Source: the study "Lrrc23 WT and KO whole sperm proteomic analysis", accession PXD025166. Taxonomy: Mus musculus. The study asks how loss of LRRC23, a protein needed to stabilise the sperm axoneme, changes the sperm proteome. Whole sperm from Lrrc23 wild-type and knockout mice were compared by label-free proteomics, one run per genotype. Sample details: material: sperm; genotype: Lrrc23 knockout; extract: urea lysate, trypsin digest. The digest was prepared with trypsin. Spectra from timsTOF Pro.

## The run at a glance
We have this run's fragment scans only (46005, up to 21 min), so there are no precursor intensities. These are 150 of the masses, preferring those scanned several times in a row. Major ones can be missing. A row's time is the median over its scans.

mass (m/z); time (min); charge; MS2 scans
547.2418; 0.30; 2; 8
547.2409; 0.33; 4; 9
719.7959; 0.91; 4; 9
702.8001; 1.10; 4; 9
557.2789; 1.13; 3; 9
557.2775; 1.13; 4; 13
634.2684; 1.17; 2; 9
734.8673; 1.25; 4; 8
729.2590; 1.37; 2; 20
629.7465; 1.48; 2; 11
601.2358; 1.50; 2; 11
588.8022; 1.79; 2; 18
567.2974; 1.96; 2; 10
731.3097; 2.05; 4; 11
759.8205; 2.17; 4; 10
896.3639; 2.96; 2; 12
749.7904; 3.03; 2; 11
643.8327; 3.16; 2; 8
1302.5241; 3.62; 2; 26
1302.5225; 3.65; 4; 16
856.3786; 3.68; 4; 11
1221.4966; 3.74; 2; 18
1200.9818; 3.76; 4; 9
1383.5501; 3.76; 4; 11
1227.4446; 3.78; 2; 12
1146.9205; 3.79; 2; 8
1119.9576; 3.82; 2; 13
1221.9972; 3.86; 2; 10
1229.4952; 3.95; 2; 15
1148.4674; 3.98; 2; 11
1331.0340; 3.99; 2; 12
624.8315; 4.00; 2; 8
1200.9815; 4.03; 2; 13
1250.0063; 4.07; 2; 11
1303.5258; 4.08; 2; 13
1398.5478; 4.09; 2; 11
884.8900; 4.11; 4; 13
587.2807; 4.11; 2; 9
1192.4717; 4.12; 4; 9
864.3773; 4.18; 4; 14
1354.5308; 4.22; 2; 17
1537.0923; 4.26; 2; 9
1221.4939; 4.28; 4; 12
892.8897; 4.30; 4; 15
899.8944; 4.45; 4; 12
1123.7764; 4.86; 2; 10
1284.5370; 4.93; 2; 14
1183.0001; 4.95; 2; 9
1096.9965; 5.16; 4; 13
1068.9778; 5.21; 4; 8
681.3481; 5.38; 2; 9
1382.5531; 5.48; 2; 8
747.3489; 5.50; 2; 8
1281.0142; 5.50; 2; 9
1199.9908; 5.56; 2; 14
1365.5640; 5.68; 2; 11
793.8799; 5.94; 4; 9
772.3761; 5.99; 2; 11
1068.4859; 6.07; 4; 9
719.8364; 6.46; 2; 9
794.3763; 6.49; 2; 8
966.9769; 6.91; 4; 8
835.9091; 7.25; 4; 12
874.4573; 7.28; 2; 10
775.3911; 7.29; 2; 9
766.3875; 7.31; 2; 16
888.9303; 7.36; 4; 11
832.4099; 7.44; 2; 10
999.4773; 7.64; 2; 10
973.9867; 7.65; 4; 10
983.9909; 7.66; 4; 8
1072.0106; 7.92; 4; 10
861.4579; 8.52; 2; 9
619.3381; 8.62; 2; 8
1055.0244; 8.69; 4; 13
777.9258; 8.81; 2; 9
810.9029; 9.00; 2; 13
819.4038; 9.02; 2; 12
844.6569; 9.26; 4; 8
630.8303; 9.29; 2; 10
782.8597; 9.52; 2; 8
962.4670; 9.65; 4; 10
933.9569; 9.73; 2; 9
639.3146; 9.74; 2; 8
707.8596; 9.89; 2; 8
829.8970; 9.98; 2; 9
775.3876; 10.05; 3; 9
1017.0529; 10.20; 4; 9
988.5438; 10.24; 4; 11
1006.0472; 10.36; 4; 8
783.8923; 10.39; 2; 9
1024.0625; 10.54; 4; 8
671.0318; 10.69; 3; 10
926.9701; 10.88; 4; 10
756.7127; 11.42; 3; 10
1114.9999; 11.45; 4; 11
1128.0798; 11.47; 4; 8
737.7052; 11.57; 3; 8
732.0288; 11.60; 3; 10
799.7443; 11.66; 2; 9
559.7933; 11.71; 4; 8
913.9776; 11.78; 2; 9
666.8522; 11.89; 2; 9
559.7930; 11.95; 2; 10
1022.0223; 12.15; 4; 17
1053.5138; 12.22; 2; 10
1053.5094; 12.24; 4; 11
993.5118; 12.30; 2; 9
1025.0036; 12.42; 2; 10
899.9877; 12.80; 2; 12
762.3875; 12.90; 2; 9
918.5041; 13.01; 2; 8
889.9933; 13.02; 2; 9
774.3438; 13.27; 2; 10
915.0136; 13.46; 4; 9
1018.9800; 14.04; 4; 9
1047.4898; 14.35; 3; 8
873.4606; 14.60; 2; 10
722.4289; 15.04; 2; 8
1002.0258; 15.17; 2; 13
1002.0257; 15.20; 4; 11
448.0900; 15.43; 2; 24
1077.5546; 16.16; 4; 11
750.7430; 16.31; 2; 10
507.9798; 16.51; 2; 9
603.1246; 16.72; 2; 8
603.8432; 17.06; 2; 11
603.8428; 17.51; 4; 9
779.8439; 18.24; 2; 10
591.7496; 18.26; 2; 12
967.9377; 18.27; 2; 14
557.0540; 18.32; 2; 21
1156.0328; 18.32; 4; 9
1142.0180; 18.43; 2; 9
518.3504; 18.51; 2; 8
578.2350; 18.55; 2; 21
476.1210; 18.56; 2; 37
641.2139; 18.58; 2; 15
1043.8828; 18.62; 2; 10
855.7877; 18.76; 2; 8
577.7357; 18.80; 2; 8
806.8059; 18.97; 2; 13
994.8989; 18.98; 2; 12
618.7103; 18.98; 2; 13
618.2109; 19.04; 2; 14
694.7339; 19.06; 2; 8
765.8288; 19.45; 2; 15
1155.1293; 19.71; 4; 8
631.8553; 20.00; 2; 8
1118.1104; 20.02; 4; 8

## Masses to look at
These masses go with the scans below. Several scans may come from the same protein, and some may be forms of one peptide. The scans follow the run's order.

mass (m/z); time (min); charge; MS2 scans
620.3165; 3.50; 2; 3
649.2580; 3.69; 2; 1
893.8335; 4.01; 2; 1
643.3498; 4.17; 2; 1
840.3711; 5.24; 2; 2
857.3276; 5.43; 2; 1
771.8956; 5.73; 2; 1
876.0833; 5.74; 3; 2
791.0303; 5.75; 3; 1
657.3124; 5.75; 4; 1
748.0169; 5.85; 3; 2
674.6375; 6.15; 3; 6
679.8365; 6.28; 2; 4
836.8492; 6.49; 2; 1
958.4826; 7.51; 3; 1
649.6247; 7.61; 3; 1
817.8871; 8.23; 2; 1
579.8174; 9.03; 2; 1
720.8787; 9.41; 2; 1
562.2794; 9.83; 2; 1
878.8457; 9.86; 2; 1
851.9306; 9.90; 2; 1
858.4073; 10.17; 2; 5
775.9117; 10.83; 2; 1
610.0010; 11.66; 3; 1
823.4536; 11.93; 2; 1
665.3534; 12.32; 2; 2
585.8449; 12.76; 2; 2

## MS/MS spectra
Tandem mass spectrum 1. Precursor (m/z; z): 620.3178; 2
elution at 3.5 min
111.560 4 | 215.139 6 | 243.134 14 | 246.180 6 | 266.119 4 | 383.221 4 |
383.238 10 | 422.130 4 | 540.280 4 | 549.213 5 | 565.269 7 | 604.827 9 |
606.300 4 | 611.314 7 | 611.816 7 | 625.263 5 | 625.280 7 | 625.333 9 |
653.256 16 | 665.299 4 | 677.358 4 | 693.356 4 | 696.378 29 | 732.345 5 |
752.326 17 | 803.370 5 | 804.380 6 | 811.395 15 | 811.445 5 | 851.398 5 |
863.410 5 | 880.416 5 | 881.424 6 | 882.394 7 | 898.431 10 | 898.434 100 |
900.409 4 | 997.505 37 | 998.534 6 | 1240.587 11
Interpreted peaks: 246.180 (y2) | 383.238 (y3) | 625.333 (y5) | 696.378 (y6) | 811.395 (y7) | 898.434 (y8) | 997.505 (y9) | 243.134 (b2) | 880.416 (y8-H2O) | 881.424 (y8-NH3) | 215.139 (a2) | 611.314 (parent-H2O 2+) | 611.816 (parent-NH3 2+)
Plausible peptides:
1) ELVSDANQHVK (99%)
Protein: Serine/threonine-protein phosphatase 2A 65 kDa regulatory subunit A alpha isoform (Ppp2r1a, Q76MZ3)

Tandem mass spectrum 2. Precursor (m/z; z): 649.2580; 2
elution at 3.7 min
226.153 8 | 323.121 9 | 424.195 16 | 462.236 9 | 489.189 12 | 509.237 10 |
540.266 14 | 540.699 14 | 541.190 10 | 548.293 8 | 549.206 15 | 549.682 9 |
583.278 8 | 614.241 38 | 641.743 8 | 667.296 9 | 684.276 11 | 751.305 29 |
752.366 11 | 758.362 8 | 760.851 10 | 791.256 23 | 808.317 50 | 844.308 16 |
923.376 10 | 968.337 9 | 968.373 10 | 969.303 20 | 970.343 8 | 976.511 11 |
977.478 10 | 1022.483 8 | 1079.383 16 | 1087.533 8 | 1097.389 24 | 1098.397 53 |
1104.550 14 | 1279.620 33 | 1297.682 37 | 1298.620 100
Interpreted peaks: 614.241 (y4) | 751.305 (y5) | 808.317 (y6) | 968.337 (y7) | 1097.389 (y8) | 549.206 (y8 2+) | 684.276 (b6) | 844.308 (b7) | 1079.383 (y8-H2O) | 540.699 (y8-NH3 2+)
Plausible peptides:
1) SIEC(cam)GHC(cam)FC(cam)K (99%)
Protein: E3 ubiquitin-protein ligase TRIM21 (Trim21, Q62191)

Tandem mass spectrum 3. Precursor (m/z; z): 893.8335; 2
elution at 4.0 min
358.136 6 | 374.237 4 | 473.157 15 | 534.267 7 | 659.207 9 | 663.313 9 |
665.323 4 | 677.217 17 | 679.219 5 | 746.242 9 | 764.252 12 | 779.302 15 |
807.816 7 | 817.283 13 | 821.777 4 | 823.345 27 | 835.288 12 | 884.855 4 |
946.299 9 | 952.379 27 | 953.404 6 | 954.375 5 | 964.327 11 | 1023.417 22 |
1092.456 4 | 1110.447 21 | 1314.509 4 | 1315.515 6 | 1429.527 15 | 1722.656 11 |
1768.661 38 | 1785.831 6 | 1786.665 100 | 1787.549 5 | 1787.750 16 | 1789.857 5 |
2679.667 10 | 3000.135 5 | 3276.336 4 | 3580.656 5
Interpreted peaks: 374.237 (y3) | 534.267 (y4) | 663.313 (y5) | 823.345 (y6) | 952.379 (y7) | 1023.417 (y8) | 1110.447 (y9) | 1314.509 (y11) | 1429.527 (y12) | 779.302 (y14 2+) | 807.816 (y15 2+) | 358.136 (b4) | 473.157 (b5) | 677.217 (b7) | 764.252 (b8) | 835.288 (b9) | 964.327 (b10) | 1092.456 (y9-H2O) | 659.207 (b7-H2O) | 746.242 (b8-H2O) | 817.283 (b9-H2O) | 1786.665 (parent) | 1315.515 (y11 isotope)
Plausible peptides:
1) (cam)-DGGADGM(ox)SAEC(cam)EC(cam)NIK (50%)
2) D(cam)GGADGM(ox)SAEC(cam)EC(cam)NIK (15%)
3) something unlisted (35%)
Localization is not certain.
Protein: Desmoglein-1 (DSG1, Q02413, Homo sapiens), a common contaminant, if the peptide is right

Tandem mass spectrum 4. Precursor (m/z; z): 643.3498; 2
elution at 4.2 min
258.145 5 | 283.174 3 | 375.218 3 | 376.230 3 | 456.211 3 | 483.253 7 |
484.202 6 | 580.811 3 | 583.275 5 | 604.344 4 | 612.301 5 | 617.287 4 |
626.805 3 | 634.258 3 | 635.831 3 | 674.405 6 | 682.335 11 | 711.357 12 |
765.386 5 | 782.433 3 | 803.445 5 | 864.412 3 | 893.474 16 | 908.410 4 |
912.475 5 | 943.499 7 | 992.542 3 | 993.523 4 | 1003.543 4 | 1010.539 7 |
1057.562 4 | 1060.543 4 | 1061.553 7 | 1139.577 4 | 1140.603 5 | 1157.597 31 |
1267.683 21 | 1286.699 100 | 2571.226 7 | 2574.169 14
Interpreted peaks: 375.218 (y3) | 674.405 (y6) | 803.445 (y7) | 1003.543 (y9) | 1060.543 (y10) | 1157.597 (y11) | 283.174 (b3) | 483.253 (b5) | 612.301 (b6) | 711.357 (b7) | 1010.539 (b10) | 1139.577 (b11) | 258.145 (y2-H2O) | 893.474 (b9-H2O) | 992.542 (b10-H2O) | 993.523 (b10-NH3) | 484.202 (internal PGEAE)
Plausible peptides:
1) KPGEAEVVTVEK (99%)
Protein: Calmegin (Clgn, P52194)

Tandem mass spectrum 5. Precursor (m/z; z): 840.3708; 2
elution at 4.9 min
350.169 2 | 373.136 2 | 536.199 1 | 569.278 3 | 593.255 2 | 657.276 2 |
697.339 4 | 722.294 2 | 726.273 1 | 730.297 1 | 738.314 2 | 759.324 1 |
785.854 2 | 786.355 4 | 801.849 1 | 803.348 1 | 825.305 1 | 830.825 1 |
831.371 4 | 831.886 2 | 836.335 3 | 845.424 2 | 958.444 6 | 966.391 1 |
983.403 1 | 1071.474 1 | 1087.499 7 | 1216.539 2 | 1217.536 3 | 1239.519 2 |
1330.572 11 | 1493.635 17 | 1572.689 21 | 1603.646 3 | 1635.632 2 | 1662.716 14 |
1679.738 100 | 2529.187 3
Interpreted peaks: 569.278 (y4) | 697.339 (y5) | 958.444 (y7) | 1087.499 (y8) | 1216.539 (y9) | 1330.572 (y10) | 1493.635 (y11) | 350.169 (b3) | 593.255 (b5) | 722.294 (b6) | 836.335 (b7) | 983.403 (b8) | 1239.519 (b10) | 657.276 (y10-NH3 2+) | 738.314 (y11-H2O 2+) | 966.391 (b8-NH3) | 831.371 (parent-H2O 2+) | 1679.738 (parent) | 373.136 (internal NEE) | 536.199 (internal YNEE)
Plausible peptides:
1) SVYNEENFQQEHR (99%)
Protein: Testis anion transporter 1 (Slc26a8, Q8R0C3)

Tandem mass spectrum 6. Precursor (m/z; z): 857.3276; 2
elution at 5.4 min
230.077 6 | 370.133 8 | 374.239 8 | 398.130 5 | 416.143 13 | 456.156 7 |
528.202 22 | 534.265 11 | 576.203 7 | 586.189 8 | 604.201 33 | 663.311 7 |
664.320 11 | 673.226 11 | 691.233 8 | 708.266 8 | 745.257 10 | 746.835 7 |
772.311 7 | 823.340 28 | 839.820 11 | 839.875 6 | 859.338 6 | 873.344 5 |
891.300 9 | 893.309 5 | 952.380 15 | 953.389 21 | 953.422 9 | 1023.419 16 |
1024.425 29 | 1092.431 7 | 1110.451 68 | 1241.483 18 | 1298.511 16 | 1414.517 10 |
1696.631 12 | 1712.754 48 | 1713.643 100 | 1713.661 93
Interpreted peaks: 374.239 (y3) | 534.265 (y4) | 663.311 (y5) | 823.340 (y6) | 952.380 (y7) | 1023.419 (y8) | 1110.451 (y9) | 1241.483 (y10) | 1298.511 (y11) | 230.077 (b3) | 416.143 (b5) | 604.201 (b7) | 691.233 (b8) | 1092.431 (y9-H2O) | 398.130 (b5-H2O) | 586.189 (b7-H2O) | 673.226 (b8-H2O) | 576.203 (a7) | 1713.643 (parent)
Plausible peptides:
1) DGGADGMSAEC(cam)EC(cam)NIK (99%)
Protein: Desmoglein-1 (DSG1, Q02413, Homo sapiens), a common contaminant

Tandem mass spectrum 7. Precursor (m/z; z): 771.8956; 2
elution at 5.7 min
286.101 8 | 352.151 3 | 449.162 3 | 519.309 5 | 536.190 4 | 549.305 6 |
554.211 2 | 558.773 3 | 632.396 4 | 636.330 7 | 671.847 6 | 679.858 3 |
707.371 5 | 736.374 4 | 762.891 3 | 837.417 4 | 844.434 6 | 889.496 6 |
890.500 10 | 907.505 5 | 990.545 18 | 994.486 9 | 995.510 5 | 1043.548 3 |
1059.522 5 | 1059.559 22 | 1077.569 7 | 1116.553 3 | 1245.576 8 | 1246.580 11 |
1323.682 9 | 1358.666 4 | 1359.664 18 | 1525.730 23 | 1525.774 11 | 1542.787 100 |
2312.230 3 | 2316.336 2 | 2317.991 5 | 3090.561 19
Interpreted peaks: 549.305 (y5) | 636.330 (y6) | 707.371 (y7) | 844.434 (y8) | 1059.522 (y10) | 1116.553 (y11) | 558.773 (y11 2+) | 1245.576 (y12) | 1358.666 (y13) | 736.374 (y14 2+) | 994.486 (b10) | 762.891 (parent-H2O 2+) | 1542.787 (parent) | 1246.580 (y12 isotope)
Plausible peptides:
1) AIIEGSQHASPGFTK (99%)
Protein: Testis anion transporter 1 (Slc26a8, Q8R0C3)

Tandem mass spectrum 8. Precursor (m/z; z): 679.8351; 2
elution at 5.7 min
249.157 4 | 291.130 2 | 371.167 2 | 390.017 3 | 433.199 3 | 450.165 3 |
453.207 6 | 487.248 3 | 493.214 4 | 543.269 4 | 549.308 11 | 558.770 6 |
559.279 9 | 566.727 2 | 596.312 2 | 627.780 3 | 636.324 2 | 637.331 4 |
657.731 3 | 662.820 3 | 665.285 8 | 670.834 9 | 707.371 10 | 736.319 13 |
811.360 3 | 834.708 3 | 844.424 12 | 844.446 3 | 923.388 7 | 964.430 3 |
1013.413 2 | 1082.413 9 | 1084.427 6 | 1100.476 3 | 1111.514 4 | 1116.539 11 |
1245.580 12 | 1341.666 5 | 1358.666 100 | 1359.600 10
Against scan 7, this peptide measures about 184.12 Da lighter. The peaks in common include that scan's y5, y6, y7, y8, y11, y11 2+ and y12.
Interpreted peaks: 549.308 (y5) | 636.324 (y6) | 707.371 (y7) | 844.424 (y8) | 1116.539 (y11) | 558.770 (y11 2+) | 1245.580 (y12) | 964.430 (b10) | 1111.514 (b11) | 670.834 (parent-H2O 2+) | 1358.666 (parent)
Plausible peptides:
1) IEGSQHASPGFTK (99%)
Protein: Testis anion transporter 1 (Slc26a8, Q8R0C3)

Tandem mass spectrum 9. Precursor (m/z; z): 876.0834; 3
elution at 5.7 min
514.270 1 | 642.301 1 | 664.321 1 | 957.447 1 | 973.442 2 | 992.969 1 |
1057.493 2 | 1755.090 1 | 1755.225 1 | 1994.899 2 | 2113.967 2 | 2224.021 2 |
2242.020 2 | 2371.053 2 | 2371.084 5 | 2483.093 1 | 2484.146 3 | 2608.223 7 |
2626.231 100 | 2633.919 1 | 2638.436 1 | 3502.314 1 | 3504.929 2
Interpreted peaks: 973.442 (y8) | 664.321 (y11 2+) | 957.447 (y16 2+) | 992.969 (y17 2+) | 2113.967 (y18) | 1057.493 (y18 2+) | 2242.020 (y19) | 2371.084 (y20) | 2484.146 (y21) | 642.301 (b6) | 1994.899 (b18) | 2224.021 (y19-H2O) | 2626.231 (parent)
Plausible peptides:
1) AALEQEAEEEKAPEKPEDVQEEK (90%)
Protein: Calmegin (Clgn, P52194)

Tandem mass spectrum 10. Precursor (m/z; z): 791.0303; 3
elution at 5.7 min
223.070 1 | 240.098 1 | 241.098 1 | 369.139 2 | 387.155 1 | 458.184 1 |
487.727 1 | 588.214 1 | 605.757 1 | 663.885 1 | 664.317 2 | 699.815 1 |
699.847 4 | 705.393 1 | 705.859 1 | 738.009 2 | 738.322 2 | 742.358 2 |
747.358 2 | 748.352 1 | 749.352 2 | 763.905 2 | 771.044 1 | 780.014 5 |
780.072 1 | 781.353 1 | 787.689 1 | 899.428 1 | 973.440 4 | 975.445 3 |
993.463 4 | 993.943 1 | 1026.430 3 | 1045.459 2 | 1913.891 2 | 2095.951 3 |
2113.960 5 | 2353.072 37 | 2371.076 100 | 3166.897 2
Against scan 9, the neutral mass is about 255.16 Da lighter. Recurring here: scan 9's y8, y11 2+ and y18.
Interpreted peaks: 747.358 (y6) | 973.440 (y8) | 664.317 (y11 2+) | 699.847 (y12 2+) | 1913.891 (y16) | 2113.960 (y18) | 387.155 (b3) | 458.184 (b4) | 699.815 (b12 2+) | 748.352 (b13 2+) | 2095.951 (b18) | 240.098 (b2-H2O) | 369.139 (b3-H2O) | 1026.430 (b9-H2O) | 975.445 (b17-NH3 2+) | 2371.076 (parent)
Plausible peptides:
1) EQEAEEEKAPEKPEDVQEEK (90%)
Protein: Calmegin (Clgn, P52194)

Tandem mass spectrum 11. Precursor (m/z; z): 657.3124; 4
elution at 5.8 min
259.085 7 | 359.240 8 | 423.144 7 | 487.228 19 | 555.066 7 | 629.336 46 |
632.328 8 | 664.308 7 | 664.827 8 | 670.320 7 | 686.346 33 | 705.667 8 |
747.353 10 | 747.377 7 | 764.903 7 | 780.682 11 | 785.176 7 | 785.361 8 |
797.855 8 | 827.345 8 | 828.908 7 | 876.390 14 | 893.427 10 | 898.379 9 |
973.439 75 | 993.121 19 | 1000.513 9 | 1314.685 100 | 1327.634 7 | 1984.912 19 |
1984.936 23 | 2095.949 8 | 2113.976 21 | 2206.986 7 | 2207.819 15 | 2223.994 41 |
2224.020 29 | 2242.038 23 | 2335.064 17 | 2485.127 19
Same neutral mass as scan 9, in a different charge state and at about the same time. Recurring here: that scan's y8, y18 and y19.
Interpreted peaks: 632.328 (y5) | 747.353 (y6) | 876.390 (y7) | 973.439 (y8) | 487.228 (y8 2+) | 1327.634 (y11) | 1984.936 (y17) | 2113.976 (y18) | 2242.038 (y19) | 2095.949 (y18-H2O) | 2224.020 (y19-H2O)
Plausible peptides:
1) AALEQEAEEEKAPEKPEDVQEEK (90%)
Protein: Calmegin (Clgn, P52194)

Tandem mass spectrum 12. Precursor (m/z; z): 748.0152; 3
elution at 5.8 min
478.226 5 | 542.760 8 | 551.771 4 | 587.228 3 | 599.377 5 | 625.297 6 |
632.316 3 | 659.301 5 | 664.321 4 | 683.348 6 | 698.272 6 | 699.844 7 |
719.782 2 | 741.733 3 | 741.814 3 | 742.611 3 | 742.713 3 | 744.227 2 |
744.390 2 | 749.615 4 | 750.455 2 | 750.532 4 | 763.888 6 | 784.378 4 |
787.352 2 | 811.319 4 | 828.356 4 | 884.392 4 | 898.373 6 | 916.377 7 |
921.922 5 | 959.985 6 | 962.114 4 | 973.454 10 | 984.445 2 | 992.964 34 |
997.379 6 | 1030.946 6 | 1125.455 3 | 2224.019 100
Compared with scan 10, the neutral mass is about 129.05 Da lighter. Shared peaks include that scan's y8, y11 2+ and y12 2+.
Interpreted peaks: 632.316 (y5) | 973.454 (y8) | 664.321 (y11 2+) | 699.844 (y12 2+) | 763.888 (y13 2+) | 992.964 (y17 2+) | 587.228 (b5) | 478.226 (y8-H2O 2+) | 542.760 (y9-NH3 2+) | 984.445 (y17-NH3 2+) | 698.272 (b6-H2O) | 898.373 (b8-NH3)
Plausible peptides:
1) QEAEEEKAPEKPEDVQEEK (90%)
Protein: Calmegin (Clgn, P52194)

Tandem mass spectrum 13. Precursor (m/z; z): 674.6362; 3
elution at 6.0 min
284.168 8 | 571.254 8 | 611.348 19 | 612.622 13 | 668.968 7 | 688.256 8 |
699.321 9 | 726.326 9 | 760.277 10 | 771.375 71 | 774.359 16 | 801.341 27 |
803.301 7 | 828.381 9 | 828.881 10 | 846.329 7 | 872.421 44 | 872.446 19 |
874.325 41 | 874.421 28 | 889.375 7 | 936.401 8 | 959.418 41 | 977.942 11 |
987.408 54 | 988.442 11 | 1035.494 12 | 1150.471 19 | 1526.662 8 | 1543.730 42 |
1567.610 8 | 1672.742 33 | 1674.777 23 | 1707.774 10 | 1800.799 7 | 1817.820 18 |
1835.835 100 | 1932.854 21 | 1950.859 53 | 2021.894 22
Interpreted peaks: 284.168 (y2) | 611.348 (y5) | 771.375 (y6) | 872.421 (y7) | 1035.494 (y8) | 760.277 (b6) | 874.325 (b7) | 987.408 (b8) | 1150.471 (b9) | 846.329 (a7) | 959.418 (a8) | 2021.894 (parent)
Plausible peptides:
1) (cam)-ADYESHNLYTC(cam)EVVHK (50%)
2) ADYESH(cam)NLYTC(cam)EVVHK (10%)
3) ADYE(cam)SHNLYTC(cam)EVVHK (5%)
4) AD(cam)YESHNLYTC(cam)EVVHK (5%)
5) something unlisted (30%)
Localization is not certain.

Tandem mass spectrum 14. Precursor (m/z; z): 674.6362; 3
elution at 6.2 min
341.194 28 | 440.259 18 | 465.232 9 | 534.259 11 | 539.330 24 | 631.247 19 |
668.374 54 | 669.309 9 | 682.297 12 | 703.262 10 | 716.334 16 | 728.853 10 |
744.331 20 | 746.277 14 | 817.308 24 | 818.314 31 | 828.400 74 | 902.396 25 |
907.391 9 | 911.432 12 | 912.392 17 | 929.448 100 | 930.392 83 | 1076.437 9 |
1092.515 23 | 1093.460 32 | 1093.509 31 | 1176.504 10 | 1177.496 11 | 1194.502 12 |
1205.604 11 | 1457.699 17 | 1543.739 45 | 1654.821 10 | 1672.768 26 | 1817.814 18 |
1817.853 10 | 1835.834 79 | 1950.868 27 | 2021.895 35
Interpreted peaks: 341.194 (y2) | 440.259 (y3) | 539.330 (y4) | 668.374 (y5) | 828.400 (y6) | 929.448 (y7) | 465.232 (y7 2+) | 1092.515 (y8) | 1205.604 (y9) | 728.853 (y11 2+) | 1543.739 (y12) | 1672.768 (y13) | 1835.834 (y14) | 1950.868 (y15) | 703.262 (b6) | 817.308 (b7) | 930.392 (b8) | 1093.460 (b9) | 1194.502 (b10) | 911.432 (y7-H2O) | 1817.814 (y14-H2O) | 912.392 (b8-H2O) | 1076.437 (b9-NH3) | 1176.504 (b10-H2O) | 1177.496 (b10-NH3) | 902.396 (a8) | 2021.895 (parent)
Plausible peptides:
1) ADYESHNLYTC(cam)EVVH(cam)K (70%)
2) something unlisted (30%)

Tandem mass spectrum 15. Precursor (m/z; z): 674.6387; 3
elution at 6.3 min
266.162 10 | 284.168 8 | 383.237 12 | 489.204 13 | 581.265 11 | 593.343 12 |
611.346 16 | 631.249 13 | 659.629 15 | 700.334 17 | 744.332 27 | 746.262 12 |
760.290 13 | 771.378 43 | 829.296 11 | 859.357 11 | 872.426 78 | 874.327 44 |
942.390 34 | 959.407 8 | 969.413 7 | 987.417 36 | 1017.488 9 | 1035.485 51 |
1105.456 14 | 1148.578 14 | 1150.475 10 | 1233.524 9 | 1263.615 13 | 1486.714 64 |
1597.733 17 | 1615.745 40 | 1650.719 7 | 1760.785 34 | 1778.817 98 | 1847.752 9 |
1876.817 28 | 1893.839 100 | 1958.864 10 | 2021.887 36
Interpreted peaks: 284.168 (y2) | 383.237 (y3) | 611.346 (y5) | 771.378 (y6) | 872.426 (y7) | 1035.485 (y8) | 1148.578 (y9) | 700.334 (y11 2+) | 1486.714 (y12) | 1615.745 (y13) | 1778.817 (y14) | 1893.839 (y15) | 760.290 (b6) | 874.327 (b7) | 987.417 (b8) | 1150.475 (b9) | 266.162 (y2-H2O) | 593.343 (y5-H2O) | 1017.488 (y8-H2O) | 1597.733 (y13-H2O) | 1760.785 (y14-H2O) | 1876.817 (y15-NH3) | 969.413 (b8-H2O) | 1233.524 (b10-H2O) | 2021.887 (parent)
Plausible peptides:
1) (cam)-ADYESHNLYTC(cam)EVVHK (75%)
2) AD(cam)YESHNLYTC(cam)EVVHK (5%)
3) something unlisted (20%)
Localization is not certain.

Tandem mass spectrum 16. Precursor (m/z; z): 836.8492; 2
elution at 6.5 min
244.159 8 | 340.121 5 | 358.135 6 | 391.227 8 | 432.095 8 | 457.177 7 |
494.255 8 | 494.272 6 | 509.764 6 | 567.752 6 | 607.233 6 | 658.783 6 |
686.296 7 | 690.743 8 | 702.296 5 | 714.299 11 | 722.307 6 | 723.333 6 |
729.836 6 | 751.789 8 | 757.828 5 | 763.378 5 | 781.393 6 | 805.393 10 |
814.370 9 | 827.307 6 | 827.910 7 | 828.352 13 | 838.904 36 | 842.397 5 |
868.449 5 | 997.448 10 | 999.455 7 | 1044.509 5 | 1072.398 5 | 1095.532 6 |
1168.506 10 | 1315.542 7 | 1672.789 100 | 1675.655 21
Interpreted peaks: 391.227 (y3) | 997.448 (y9) | 1168.506 (y11) | 722.307 (y13 2+) | 358.135 (b3) | 340.121 (b3-H2O) | 828.352 (parent-NH3 2+)
Plausible peptides:
1) (cam)-GDQFGNC(cam)GSSSQFPK (35%)
2) something unlisted (65%)
Protein: Disintegrin and metalloproteinase domain-containing protein 1b (Adam1b, Q8R534), if the peptide is right

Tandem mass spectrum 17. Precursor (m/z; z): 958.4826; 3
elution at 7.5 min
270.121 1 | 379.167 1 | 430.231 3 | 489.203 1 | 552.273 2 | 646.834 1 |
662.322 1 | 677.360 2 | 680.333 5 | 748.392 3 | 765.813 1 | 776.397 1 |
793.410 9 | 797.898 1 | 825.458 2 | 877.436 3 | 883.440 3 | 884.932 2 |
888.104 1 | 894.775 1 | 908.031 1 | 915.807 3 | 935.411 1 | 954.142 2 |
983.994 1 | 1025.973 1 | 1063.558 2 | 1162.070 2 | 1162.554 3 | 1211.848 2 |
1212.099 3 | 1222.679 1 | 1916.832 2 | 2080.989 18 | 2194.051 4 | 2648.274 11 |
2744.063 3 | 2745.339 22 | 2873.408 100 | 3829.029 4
Interpreted peaks: 430.231 (y4) | 825.458 (y9) | 1063.558 (y11) | 646.834 (y14 2+) | 797.898 (y18 2+) | 884.932 (y20 2+) | 2080.989 (y24) | 2194.051 (y25) | 1212.099 (y27 2+) | 2648.274 (y29) | 883.440 (y29 3+) | 2745.339 (y30) | 552.273 (b5) | 680.333 (b6) | 793.410 (b7) | 662.322 (b6-H2O) | 776.397 (b7-NH3) | 2873.408 (parent)
Plausible peptides:
1) (cam)-APPQTQLPSGASSGTGSASATHGGAPLPGTR (35%)
2) something unlisted (65%)
Protein: Large proline-rich protein BAG6 (Bag6, Q9Z1R2), if the peptide is right

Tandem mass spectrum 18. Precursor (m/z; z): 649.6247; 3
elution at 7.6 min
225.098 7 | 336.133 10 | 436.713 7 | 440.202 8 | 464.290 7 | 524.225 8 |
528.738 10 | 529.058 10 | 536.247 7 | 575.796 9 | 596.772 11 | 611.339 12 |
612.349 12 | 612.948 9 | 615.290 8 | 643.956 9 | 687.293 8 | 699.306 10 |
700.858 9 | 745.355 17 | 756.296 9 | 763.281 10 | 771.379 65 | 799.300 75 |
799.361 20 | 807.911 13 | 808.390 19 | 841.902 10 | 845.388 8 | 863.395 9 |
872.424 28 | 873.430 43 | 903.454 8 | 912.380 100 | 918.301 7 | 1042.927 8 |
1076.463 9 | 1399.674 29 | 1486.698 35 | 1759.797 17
Interpreted peaks: 611.339 (y5) | 771.379 (y6) | 872.424 (y7) | 436.713 (y7 2+) | 1399.674 (y11) | 799.361 (y13 2+) | 799.300 (b7) | 912.380 (b8) | 643.956 (parent-NH3 3+)
Plausible peptides:
1) ADYES(-h2o)HNLYTC(cam)EVVHK (35%)
2) ADYE(-h2o)SHNLYTC(cam)EVVHK (30%)
3) AD(-h2o)YESHNLYTC(cam)EVVHK (25%)
Localization is not certain.

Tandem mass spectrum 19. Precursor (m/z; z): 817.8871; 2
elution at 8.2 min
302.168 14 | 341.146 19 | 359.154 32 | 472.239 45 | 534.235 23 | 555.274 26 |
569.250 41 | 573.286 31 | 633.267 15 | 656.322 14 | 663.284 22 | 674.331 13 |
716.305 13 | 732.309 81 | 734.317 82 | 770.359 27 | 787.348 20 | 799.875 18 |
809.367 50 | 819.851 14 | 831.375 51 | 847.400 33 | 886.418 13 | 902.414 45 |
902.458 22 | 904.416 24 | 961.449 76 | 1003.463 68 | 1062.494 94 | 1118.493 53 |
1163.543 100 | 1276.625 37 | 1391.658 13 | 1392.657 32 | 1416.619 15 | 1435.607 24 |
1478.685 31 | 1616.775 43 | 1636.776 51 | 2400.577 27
Interpreted peaks: 534.235 (y4) | 663.284 (y5) | 734.317 (y6) | 847.400 (y7) | 961.449 (y8) | 1062.494 (y9) | 1163.543 (y10) | 1276.625 (y11) | 1391.658 (y12) | 1478.685 (y13) | 359.154 (b3) | 472.239 (b4) | 573.286 (b5) | 674.331 (b6) | 716.305 (y6-H2O) | 341.146 (b3-H2O) | 555.274 (b5-H2O) | 656.322 (b6-H2O) | 770.359 (b7-H2O) | 809.367 (parent-NH3 2+)
Plausible peptides:
1) (cam)-VSDLTTNLAEEEEK (90%)
Protein: Myosin-11 (Myh11, O08638)

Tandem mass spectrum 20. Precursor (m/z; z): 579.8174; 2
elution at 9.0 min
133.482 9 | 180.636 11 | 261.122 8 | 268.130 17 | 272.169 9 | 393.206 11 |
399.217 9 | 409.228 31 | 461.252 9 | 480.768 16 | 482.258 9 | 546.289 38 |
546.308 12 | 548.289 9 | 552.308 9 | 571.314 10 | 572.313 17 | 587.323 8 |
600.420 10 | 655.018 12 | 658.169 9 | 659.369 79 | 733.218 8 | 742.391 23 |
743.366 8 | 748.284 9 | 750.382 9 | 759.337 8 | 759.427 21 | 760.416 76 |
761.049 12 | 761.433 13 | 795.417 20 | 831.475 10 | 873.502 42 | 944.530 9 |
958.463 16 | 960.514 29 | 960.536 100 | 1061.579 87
Interpreted peaks: 272.169 (y2) | 409.228 (y3) | 546.289 (y4) | 659.369 (y5) | 760.416 (y6) | 873.502 (y7) | 960.536 (y8) | 480.768 (y8 2+) | 1061.579 (y9) | 399.217 (b4) | 268.130 (b3-H2O) | 482.258 (b5-H2O) | 571.314 (parent-NH3 2+)
Plausible peptides:
1) PTSLTIHHPR (99%)
Protein: Desmoglein-1 (DSG1, Q02413, Homo sapiens), a common contaminant

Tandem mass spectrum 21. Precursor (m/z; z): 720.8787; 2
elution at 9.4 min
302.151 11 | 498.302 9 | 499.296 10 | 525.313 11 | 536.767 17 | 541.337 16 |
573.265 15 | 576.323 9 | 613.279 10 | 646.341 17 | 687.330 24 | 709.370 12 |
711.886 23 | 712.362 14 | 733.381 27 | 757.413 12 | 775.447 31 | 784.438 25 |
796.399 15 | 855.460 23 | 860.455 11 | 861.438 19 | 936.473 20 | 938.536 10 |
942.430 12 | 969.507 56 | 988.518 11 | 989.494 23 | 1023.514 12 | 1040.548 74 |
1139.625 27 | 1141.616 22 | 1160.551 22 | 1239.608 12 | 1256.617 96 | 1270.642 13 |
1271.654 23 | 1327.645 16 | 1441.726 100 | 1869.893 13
Interpreted peaks: 541.337 (y5) | 784.438 (y7) | 855.460 (y8) | 969.507 (y9) | 1040.548 (y10) | 1139.625 (y11) | 1270.642 (y12) | 302.151 (b2) | 1023.514 (y10-NH3) | 711.886 (parent-H2O 2+) | 712.362 (parent-NH3 2+)
Plausible peptides:
1) (cam)-IMVANANEPGVLR (80%)
2) something unlisted (20%)
Protein: Calmegin (Clgn, P52194), if the peptide is right

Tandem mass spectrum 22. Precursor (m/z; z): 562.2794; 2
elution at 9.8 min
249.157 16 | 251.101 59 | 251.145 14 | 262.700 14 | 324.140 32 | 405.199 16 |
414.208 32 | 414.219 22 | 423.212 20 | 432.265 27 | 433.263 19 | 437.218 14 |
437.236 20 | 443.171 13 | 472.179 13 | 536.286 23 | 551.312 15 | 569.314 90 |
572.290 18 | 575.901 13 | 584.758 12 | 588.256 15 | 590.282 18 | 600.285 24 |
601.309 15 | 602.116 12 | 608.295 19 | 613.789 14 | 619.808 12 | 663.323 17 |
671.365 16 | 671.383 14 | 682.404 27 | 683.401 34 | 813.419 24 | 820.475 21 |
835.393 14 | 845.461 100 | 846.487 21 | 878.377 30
Interpreted peaks: 432.265 (y3) | 569.314 (y4) | 682.404 (y5) | 845.461 (y6) | 878.377 (b6) | 251.101 (a2) | 414.208 (internal YIH) | 423.212 (internal HWV) | 600.285 (internal YIHW)
Plausible peptides:
1) DYYIHWVK (50%)
2) DYYLHWVK (50%)
Leucine and isoleucine cannot be told apart here.
Protein: Single chain Fv (scFv-A36, A0A679F8Q6)

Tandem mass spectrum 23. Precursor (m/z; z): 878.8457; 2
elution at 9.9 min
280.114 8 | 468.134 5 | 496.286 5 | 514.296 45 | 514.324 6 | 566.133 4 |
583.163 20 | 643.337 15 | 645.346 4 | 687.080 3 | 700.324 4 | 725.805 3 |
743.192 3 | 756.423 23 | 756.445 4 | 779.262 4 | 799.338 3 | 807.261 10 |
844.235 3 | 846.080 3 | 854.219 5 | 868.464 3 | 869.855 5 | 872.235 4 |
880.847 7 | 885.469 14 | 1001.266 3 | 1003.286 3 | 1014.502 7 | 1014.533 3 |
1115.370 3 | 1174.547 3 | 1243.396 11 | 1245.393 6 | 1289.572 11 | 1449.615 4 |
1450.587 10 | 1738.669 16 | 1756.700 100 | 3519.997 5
Interpreted peaks: 514.296 (y4) | 643.337 (y5) | 756.423 (y6) | 885.469 (y7) | 1014.502 (y8) | 1174.547 (y9) | 1289.572 (y10) | 1449.615 (y11) | 468.134 (b3) | 583.163 (b4) | 743.192 (b5) | 872.235 (b6) | 1001.266 (b7) | 1243.396 (b9) | 496.286 (y4-H2O) | 854.219 (b6-H2O) | 280.114 (a2) | 844.235 (a6) | 869.855 (parent-H2O 2+) | 1756.700 (parent)
Plausible peptides:
1) C(cam)FC(cam)DC(cam)EELEPEIR (99%)
Protein: Testis anion transporter 1 (Slc26a8, Q8R0C3)

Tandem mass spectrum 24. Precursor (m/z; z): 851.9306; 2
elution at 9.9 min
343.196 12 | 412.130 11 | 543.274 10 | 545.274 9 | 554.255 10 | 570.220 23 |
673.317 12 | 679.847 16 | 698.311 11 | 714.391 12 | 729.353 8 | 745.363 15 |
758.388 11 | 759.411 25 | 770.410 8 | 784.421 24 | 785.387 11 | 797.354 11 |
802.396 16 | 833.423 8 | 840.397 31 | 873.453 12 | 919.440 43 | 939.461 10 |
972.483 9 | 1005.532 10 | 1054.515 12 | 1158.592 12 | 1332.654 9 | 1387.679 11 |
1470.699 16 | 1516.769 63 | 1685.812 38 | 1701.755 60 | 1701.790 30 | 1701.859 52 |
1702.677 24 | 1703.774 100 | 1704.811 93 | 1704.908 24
Interpreted peaks: 919.440 (y8) | 343.196 (b3) | 543.274 (b5) | 784.421 (b7) | 1470.699 (y13-H2O)
Plausible peptides:
1) TLQAEQLSNELATER (45%)
2) something unlisted (55%)
Protein: Myosin-11 (Myh11, O08638), if the peptide is right

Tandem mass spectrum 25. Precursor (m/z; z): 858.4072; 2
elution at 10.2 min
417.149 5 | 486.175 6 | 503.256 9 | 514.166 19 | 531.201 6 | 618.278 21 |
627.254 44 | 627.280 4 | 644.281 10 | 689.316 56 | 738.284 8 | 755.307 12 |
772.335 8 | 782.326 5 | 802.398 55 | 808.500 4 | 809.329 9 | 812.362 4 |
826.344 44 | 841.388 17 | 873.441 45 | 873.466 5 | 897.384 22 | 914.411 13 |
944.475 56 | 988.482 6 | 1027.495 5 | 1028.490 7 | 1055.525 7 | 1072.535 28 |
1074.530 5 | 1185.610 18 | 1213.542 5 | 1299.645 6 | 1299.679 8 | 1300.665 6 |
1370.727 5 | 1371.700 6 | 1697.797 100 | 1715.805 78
Interpreted peaks: 503.256 (y4) | 618.278 (y5) | 689.316 (y6) | 841.388 (b7) | 1027.495 (b9) | 1213.542 (b11) | 1299.645 (y12-NH3)
Plausible peptides:
1) (pyro)-QC(cam)QTLQVSVADAEQR (30%)
2) something unlisted (70%)

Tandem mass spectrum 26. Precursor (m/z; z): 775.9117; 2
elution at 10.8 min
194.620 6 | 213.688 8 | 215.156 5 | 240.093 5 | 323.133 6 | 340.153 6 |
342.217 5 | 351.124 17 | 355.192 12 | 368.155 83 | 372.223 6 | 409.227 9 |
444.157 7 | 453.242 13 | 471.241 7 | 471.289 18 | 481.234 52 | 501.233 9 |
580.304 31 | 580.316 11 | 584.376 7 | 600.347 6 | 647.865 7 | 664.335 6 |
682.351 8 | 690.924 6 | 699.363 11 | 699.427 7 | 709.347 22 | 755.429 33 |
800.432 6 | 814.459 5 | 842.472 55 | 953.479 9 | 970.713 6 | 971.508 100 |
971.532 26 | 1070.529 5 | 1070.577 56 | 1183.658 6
Interpreted peaks: 372.223 (y3) | 471.289 (y4) | 584.376 (y5) | 755.429 (y8) | 842.472 (y9) | 971.508 (y10) | 580.304 (b5) | 709.347 (b6) | 355.192 (y3-NH3)
Plausible peptides:
1) (pyro)-QVQLQESGGGLVQPK (90%)
Protein: McAB 0.1C3 mmunoglobulin heavy chain (A2J1C8)

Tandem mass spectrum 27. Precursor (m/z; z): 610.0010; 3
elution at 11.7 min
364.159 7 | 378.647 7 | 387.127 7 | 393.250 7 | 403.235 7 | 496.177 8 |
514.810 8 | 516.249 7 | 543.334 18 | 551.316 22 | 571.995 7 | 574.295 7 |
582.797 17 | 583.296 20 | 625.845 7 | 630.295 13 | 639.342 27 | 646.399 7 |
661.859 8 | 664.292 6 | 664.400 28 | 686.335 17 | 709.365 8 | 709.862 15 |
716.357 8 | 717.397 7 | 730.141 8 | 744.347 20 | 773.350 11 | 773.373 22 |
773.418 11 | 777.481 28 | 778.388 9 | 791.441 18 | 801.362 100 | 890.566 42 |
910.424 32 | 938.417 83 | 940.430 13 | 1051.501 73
Interpreted peaks: 393.250 (y3) | 551.316 (y5) | 664.400 (y6) | 777.481 (y7) | 890.566 (y8) | 516.249 (b4) | 630.295 (b5) | 744.347 (b6) | 801.362 (b7) | 938.417 (b8) | 1051.501 (b9) | 582.797 (b10 2+) | 639.342 (b11 2+) | 646.399 (y6-H2O) | 364.159 (b6-NH3 2+) | 709.365 (b13-H2O 2+) | 709.862 (b13-NH3 2+) | 910.424 (a8) | 583.296 (b10 2+ isotope)
Plausible peptides:
1) DRPFNNGHLILGTFVK (99%)
Protein: Testis anion transporter 1 (Slc26a8, Q8R0C3)

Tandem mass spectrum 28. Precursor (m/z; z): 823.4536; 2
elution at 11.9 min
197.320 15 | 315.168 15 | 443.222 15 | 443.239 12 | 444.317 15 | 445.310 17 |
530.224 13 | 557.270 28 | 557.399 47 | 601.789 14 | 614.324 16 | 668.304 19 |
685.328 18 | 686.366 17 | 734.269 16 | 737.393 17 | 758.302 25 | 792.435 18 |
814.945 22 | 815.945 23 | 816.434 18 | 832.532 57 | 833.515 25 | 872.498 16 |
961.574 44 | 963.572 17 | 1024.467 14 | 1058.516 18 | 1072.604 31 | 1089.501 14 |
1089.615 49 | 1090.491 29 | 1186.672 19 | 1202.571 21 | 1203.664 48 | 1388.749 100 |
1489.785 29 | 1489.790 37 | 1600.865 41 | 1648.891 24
Interpreted peaks: 444.317 (y4) | 557.399 (y5) | 832.532 (y7) | 961.574 (y8) | 1089.615 (y9) | 1203.664 (y10) | 1388.749 (y12) | 1489.790 (y13) | 315.168 (b3) | 443.222 (b4) | 557.270 (b5) | 685.328 (b6) | 1089.501 (b9) | 1202.571 (b10) | 1072.604 (y9-NH3) | 686.366 (y12-NH3 2+) | 668.304 (b6-NH3) | 814.945 (parent-NH3 2+)
Plausible peptides:
1) (cam)-VTGQNQEQFLLLAK (85%)
2) something unlisted (15%)
Protein: COP9 signalosome complex subunit 7a (Cops7a, Q9CZ04)

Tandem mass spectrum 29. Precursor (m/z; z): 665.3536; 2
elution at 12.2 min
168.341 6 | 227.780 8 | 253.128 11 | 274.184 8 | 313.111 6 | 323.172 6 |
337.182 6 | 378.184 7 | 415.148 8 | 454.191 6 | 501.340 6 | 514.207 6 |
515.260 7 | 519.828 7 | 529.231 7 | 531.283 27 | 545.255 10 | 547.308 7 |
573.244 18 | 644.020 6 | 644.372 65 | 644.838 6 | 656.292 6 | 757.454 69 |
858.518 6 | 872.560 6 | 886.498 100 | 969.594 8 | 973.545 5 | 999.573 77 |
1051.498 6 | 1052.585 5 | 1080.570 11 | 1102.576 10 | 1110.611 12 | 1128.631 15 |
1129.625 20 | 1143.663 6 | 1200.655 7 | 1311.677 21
Interpreted peaks: 274.184 (y2) | 531.283 (y4) | 644.372 (y5) | 757.454 (y6) | 886.498 (y7) | 999.573 (y8) | 1128.631 (y9) | 573.244 (b5) | 1110.611 (y9-H2O) | 313.111 (b3-H2O) | 545.255 (a5) | 1129.625 (y9 isotope)
Plausible peptides:
1) (cam)-GSELELLQEVR (70%)
2) something unlisted (30%)
Protein: E3 ubiquitin-protein ligase TRIM21 (Trim21, Q62191), if the peptide is right

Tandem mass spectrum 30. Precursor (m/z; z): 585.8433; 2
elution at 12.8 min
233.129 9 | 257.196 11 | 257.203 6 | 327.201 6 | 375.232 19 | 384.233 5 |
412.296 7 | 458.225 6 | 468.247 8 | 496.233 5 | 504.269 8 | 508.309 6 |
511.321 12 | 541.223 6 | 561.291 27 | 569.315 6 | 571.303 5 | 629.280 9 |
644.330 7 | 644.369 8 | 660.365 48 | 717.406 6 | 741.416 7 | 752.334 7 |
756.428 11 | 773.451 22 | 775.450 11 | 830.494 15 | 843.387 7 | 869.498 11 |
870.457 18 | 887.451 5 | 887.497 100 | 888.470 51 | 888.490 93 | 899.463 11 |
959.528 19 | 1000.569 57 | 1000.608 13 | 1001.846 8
Interpreted peaks: 375.232 (y3) | 504.269 (y4) | 561.291 (y5) | 660.365 (y6) | 773.451 (y7) | 887.497 (y8) | 1000.569 (y9) | 511.321 (b4) | 756.428 (y7-NH3) | 869.498 (y8-H2O) | 870.457 (y8-NH3) | 327.201 (internal NLV)
Plausible peptides:
1) (cam)-LINLVGESLR (85%)
2) something unlisted (15%)
Protein: Large proline-rich protein BAG6 (Bag6, Q9Z1R2)

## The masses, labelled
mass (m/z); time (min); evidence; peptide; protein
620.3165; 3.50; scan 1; ELVSDANQHVK; Ppp2r1a
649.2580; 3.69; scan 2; SIEC(cam)GHC(cam)FC(cam)K; Trim21
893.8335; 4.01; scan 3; (cam)-DGGADGM(ox)SAEC(cam)EC(cam)NIK (only a guess); DSG1 of Homo sapiens, a contaminant, if the peptide is right
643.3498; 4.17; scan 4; KPGEAEVVTVEK; Clgn
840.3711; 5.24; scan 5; SVYNEENFQQEHR; Slc26a8
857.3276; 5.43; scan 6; DGGADGMSAEC(cam)EC(cam)NIK; DSG1 of Homo sapiens, a contaminant
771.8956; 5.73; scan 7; AIIEGSQHASPGFTK; Slc26a8
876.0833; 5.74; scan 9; AALEQEAEEEKAPEKPEDVQEEK; Clgn
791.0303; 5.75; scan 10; EQEAEEEKAPEKPEDVQEEK; Clgn
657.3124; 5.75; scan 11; AALEQEAEEEKAPEKPEDVQEEK; Clgn
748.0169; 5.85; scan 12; QEAEEEKAPEKPEDVQEEK; Clgn
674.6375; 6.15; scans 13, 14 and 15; (cam)-ADYESHNLYTC(cam)EVVHK (uncertain); -
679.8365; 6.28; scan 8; IEGSQHASPGFTK; Slc26a8
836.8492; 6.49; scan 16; (cam)-GDQFGNC(cam)GSSSQFPK (only a guess); Adam1b, if the peptide is right
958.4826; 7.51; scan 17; (cam)-APPQTQLPSGASSGTGSASATHGGAPLPGTR (only a guess); Bag6, if the peptide is right
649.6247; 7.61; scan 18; ADYES(-h2o)HNLYTC(cam)EVVHK (site uncertain); -
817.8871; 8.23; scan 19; (cam)-VSDLTTNLAEEEEK; Myh11
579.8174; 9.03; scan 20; PTSLTIHHPR; DSG1 of Homo sapiens, a contaminant
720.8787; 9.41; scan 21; (cam)-IMVANANEPGVLR (uncertain); Clgn, if the peptide is right
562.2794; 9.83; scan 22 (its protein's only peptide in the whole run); DYYIHWVK (I or L uncertain); scFv-A36 (rests on one peptide)
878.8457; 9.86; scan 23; C(cam)FC(cam)DC(cam)EELEPEIR; Slc26a8
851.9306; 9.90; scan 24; TLQAEQLSNELATER (only a guess); Myh11, if the peptide is right
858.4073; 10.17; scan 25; (pyro)-QC(cam)QTLQVSVADAEQR (only a guess); -
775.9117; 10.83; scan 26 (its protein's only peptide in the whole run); (pyro)-QVQLQESGGGLVQPK; McAB 0.1C3 mmunoglobulin heavy chain (A2J1C8) (rests on one peptide)
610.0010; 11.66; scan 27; DRPFNNGHLILGTFVK; Slc26a8
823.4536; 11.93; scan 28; (cam)-VTGQNQEQFLLLAK; Cops7a
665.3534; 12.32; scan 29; (cam)-GSELELLQEVR (uncertain); Trim21, if the peptide is right
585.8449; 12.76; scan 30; (cam)-LINLVGESLR; Bag6

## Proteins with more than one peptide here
- Scans 4, 9, 10, 11 and 12: 4 peptides of Calmegin (Clgn, P52194). These scans cover residues 517-551 of its 611 residues. Scan 21 may belong here too.
- Scans 5, 7, 8, 23 and 27: 5 peptides of Testis anion transporter 1 (Slc26a8, Q8R0C3). These scans cover residues 26-38, 162-177, 607-619 and 839-853 of its 999 residues.
- Scans 6 and 20: 2 peptides of Desmoglein-1 (DSG1, Q02413, Homo sapiens), a common contaminant. These scans cover residues 243-258 and 906-915 of its 1049 residues. Scan 3 may belong here too.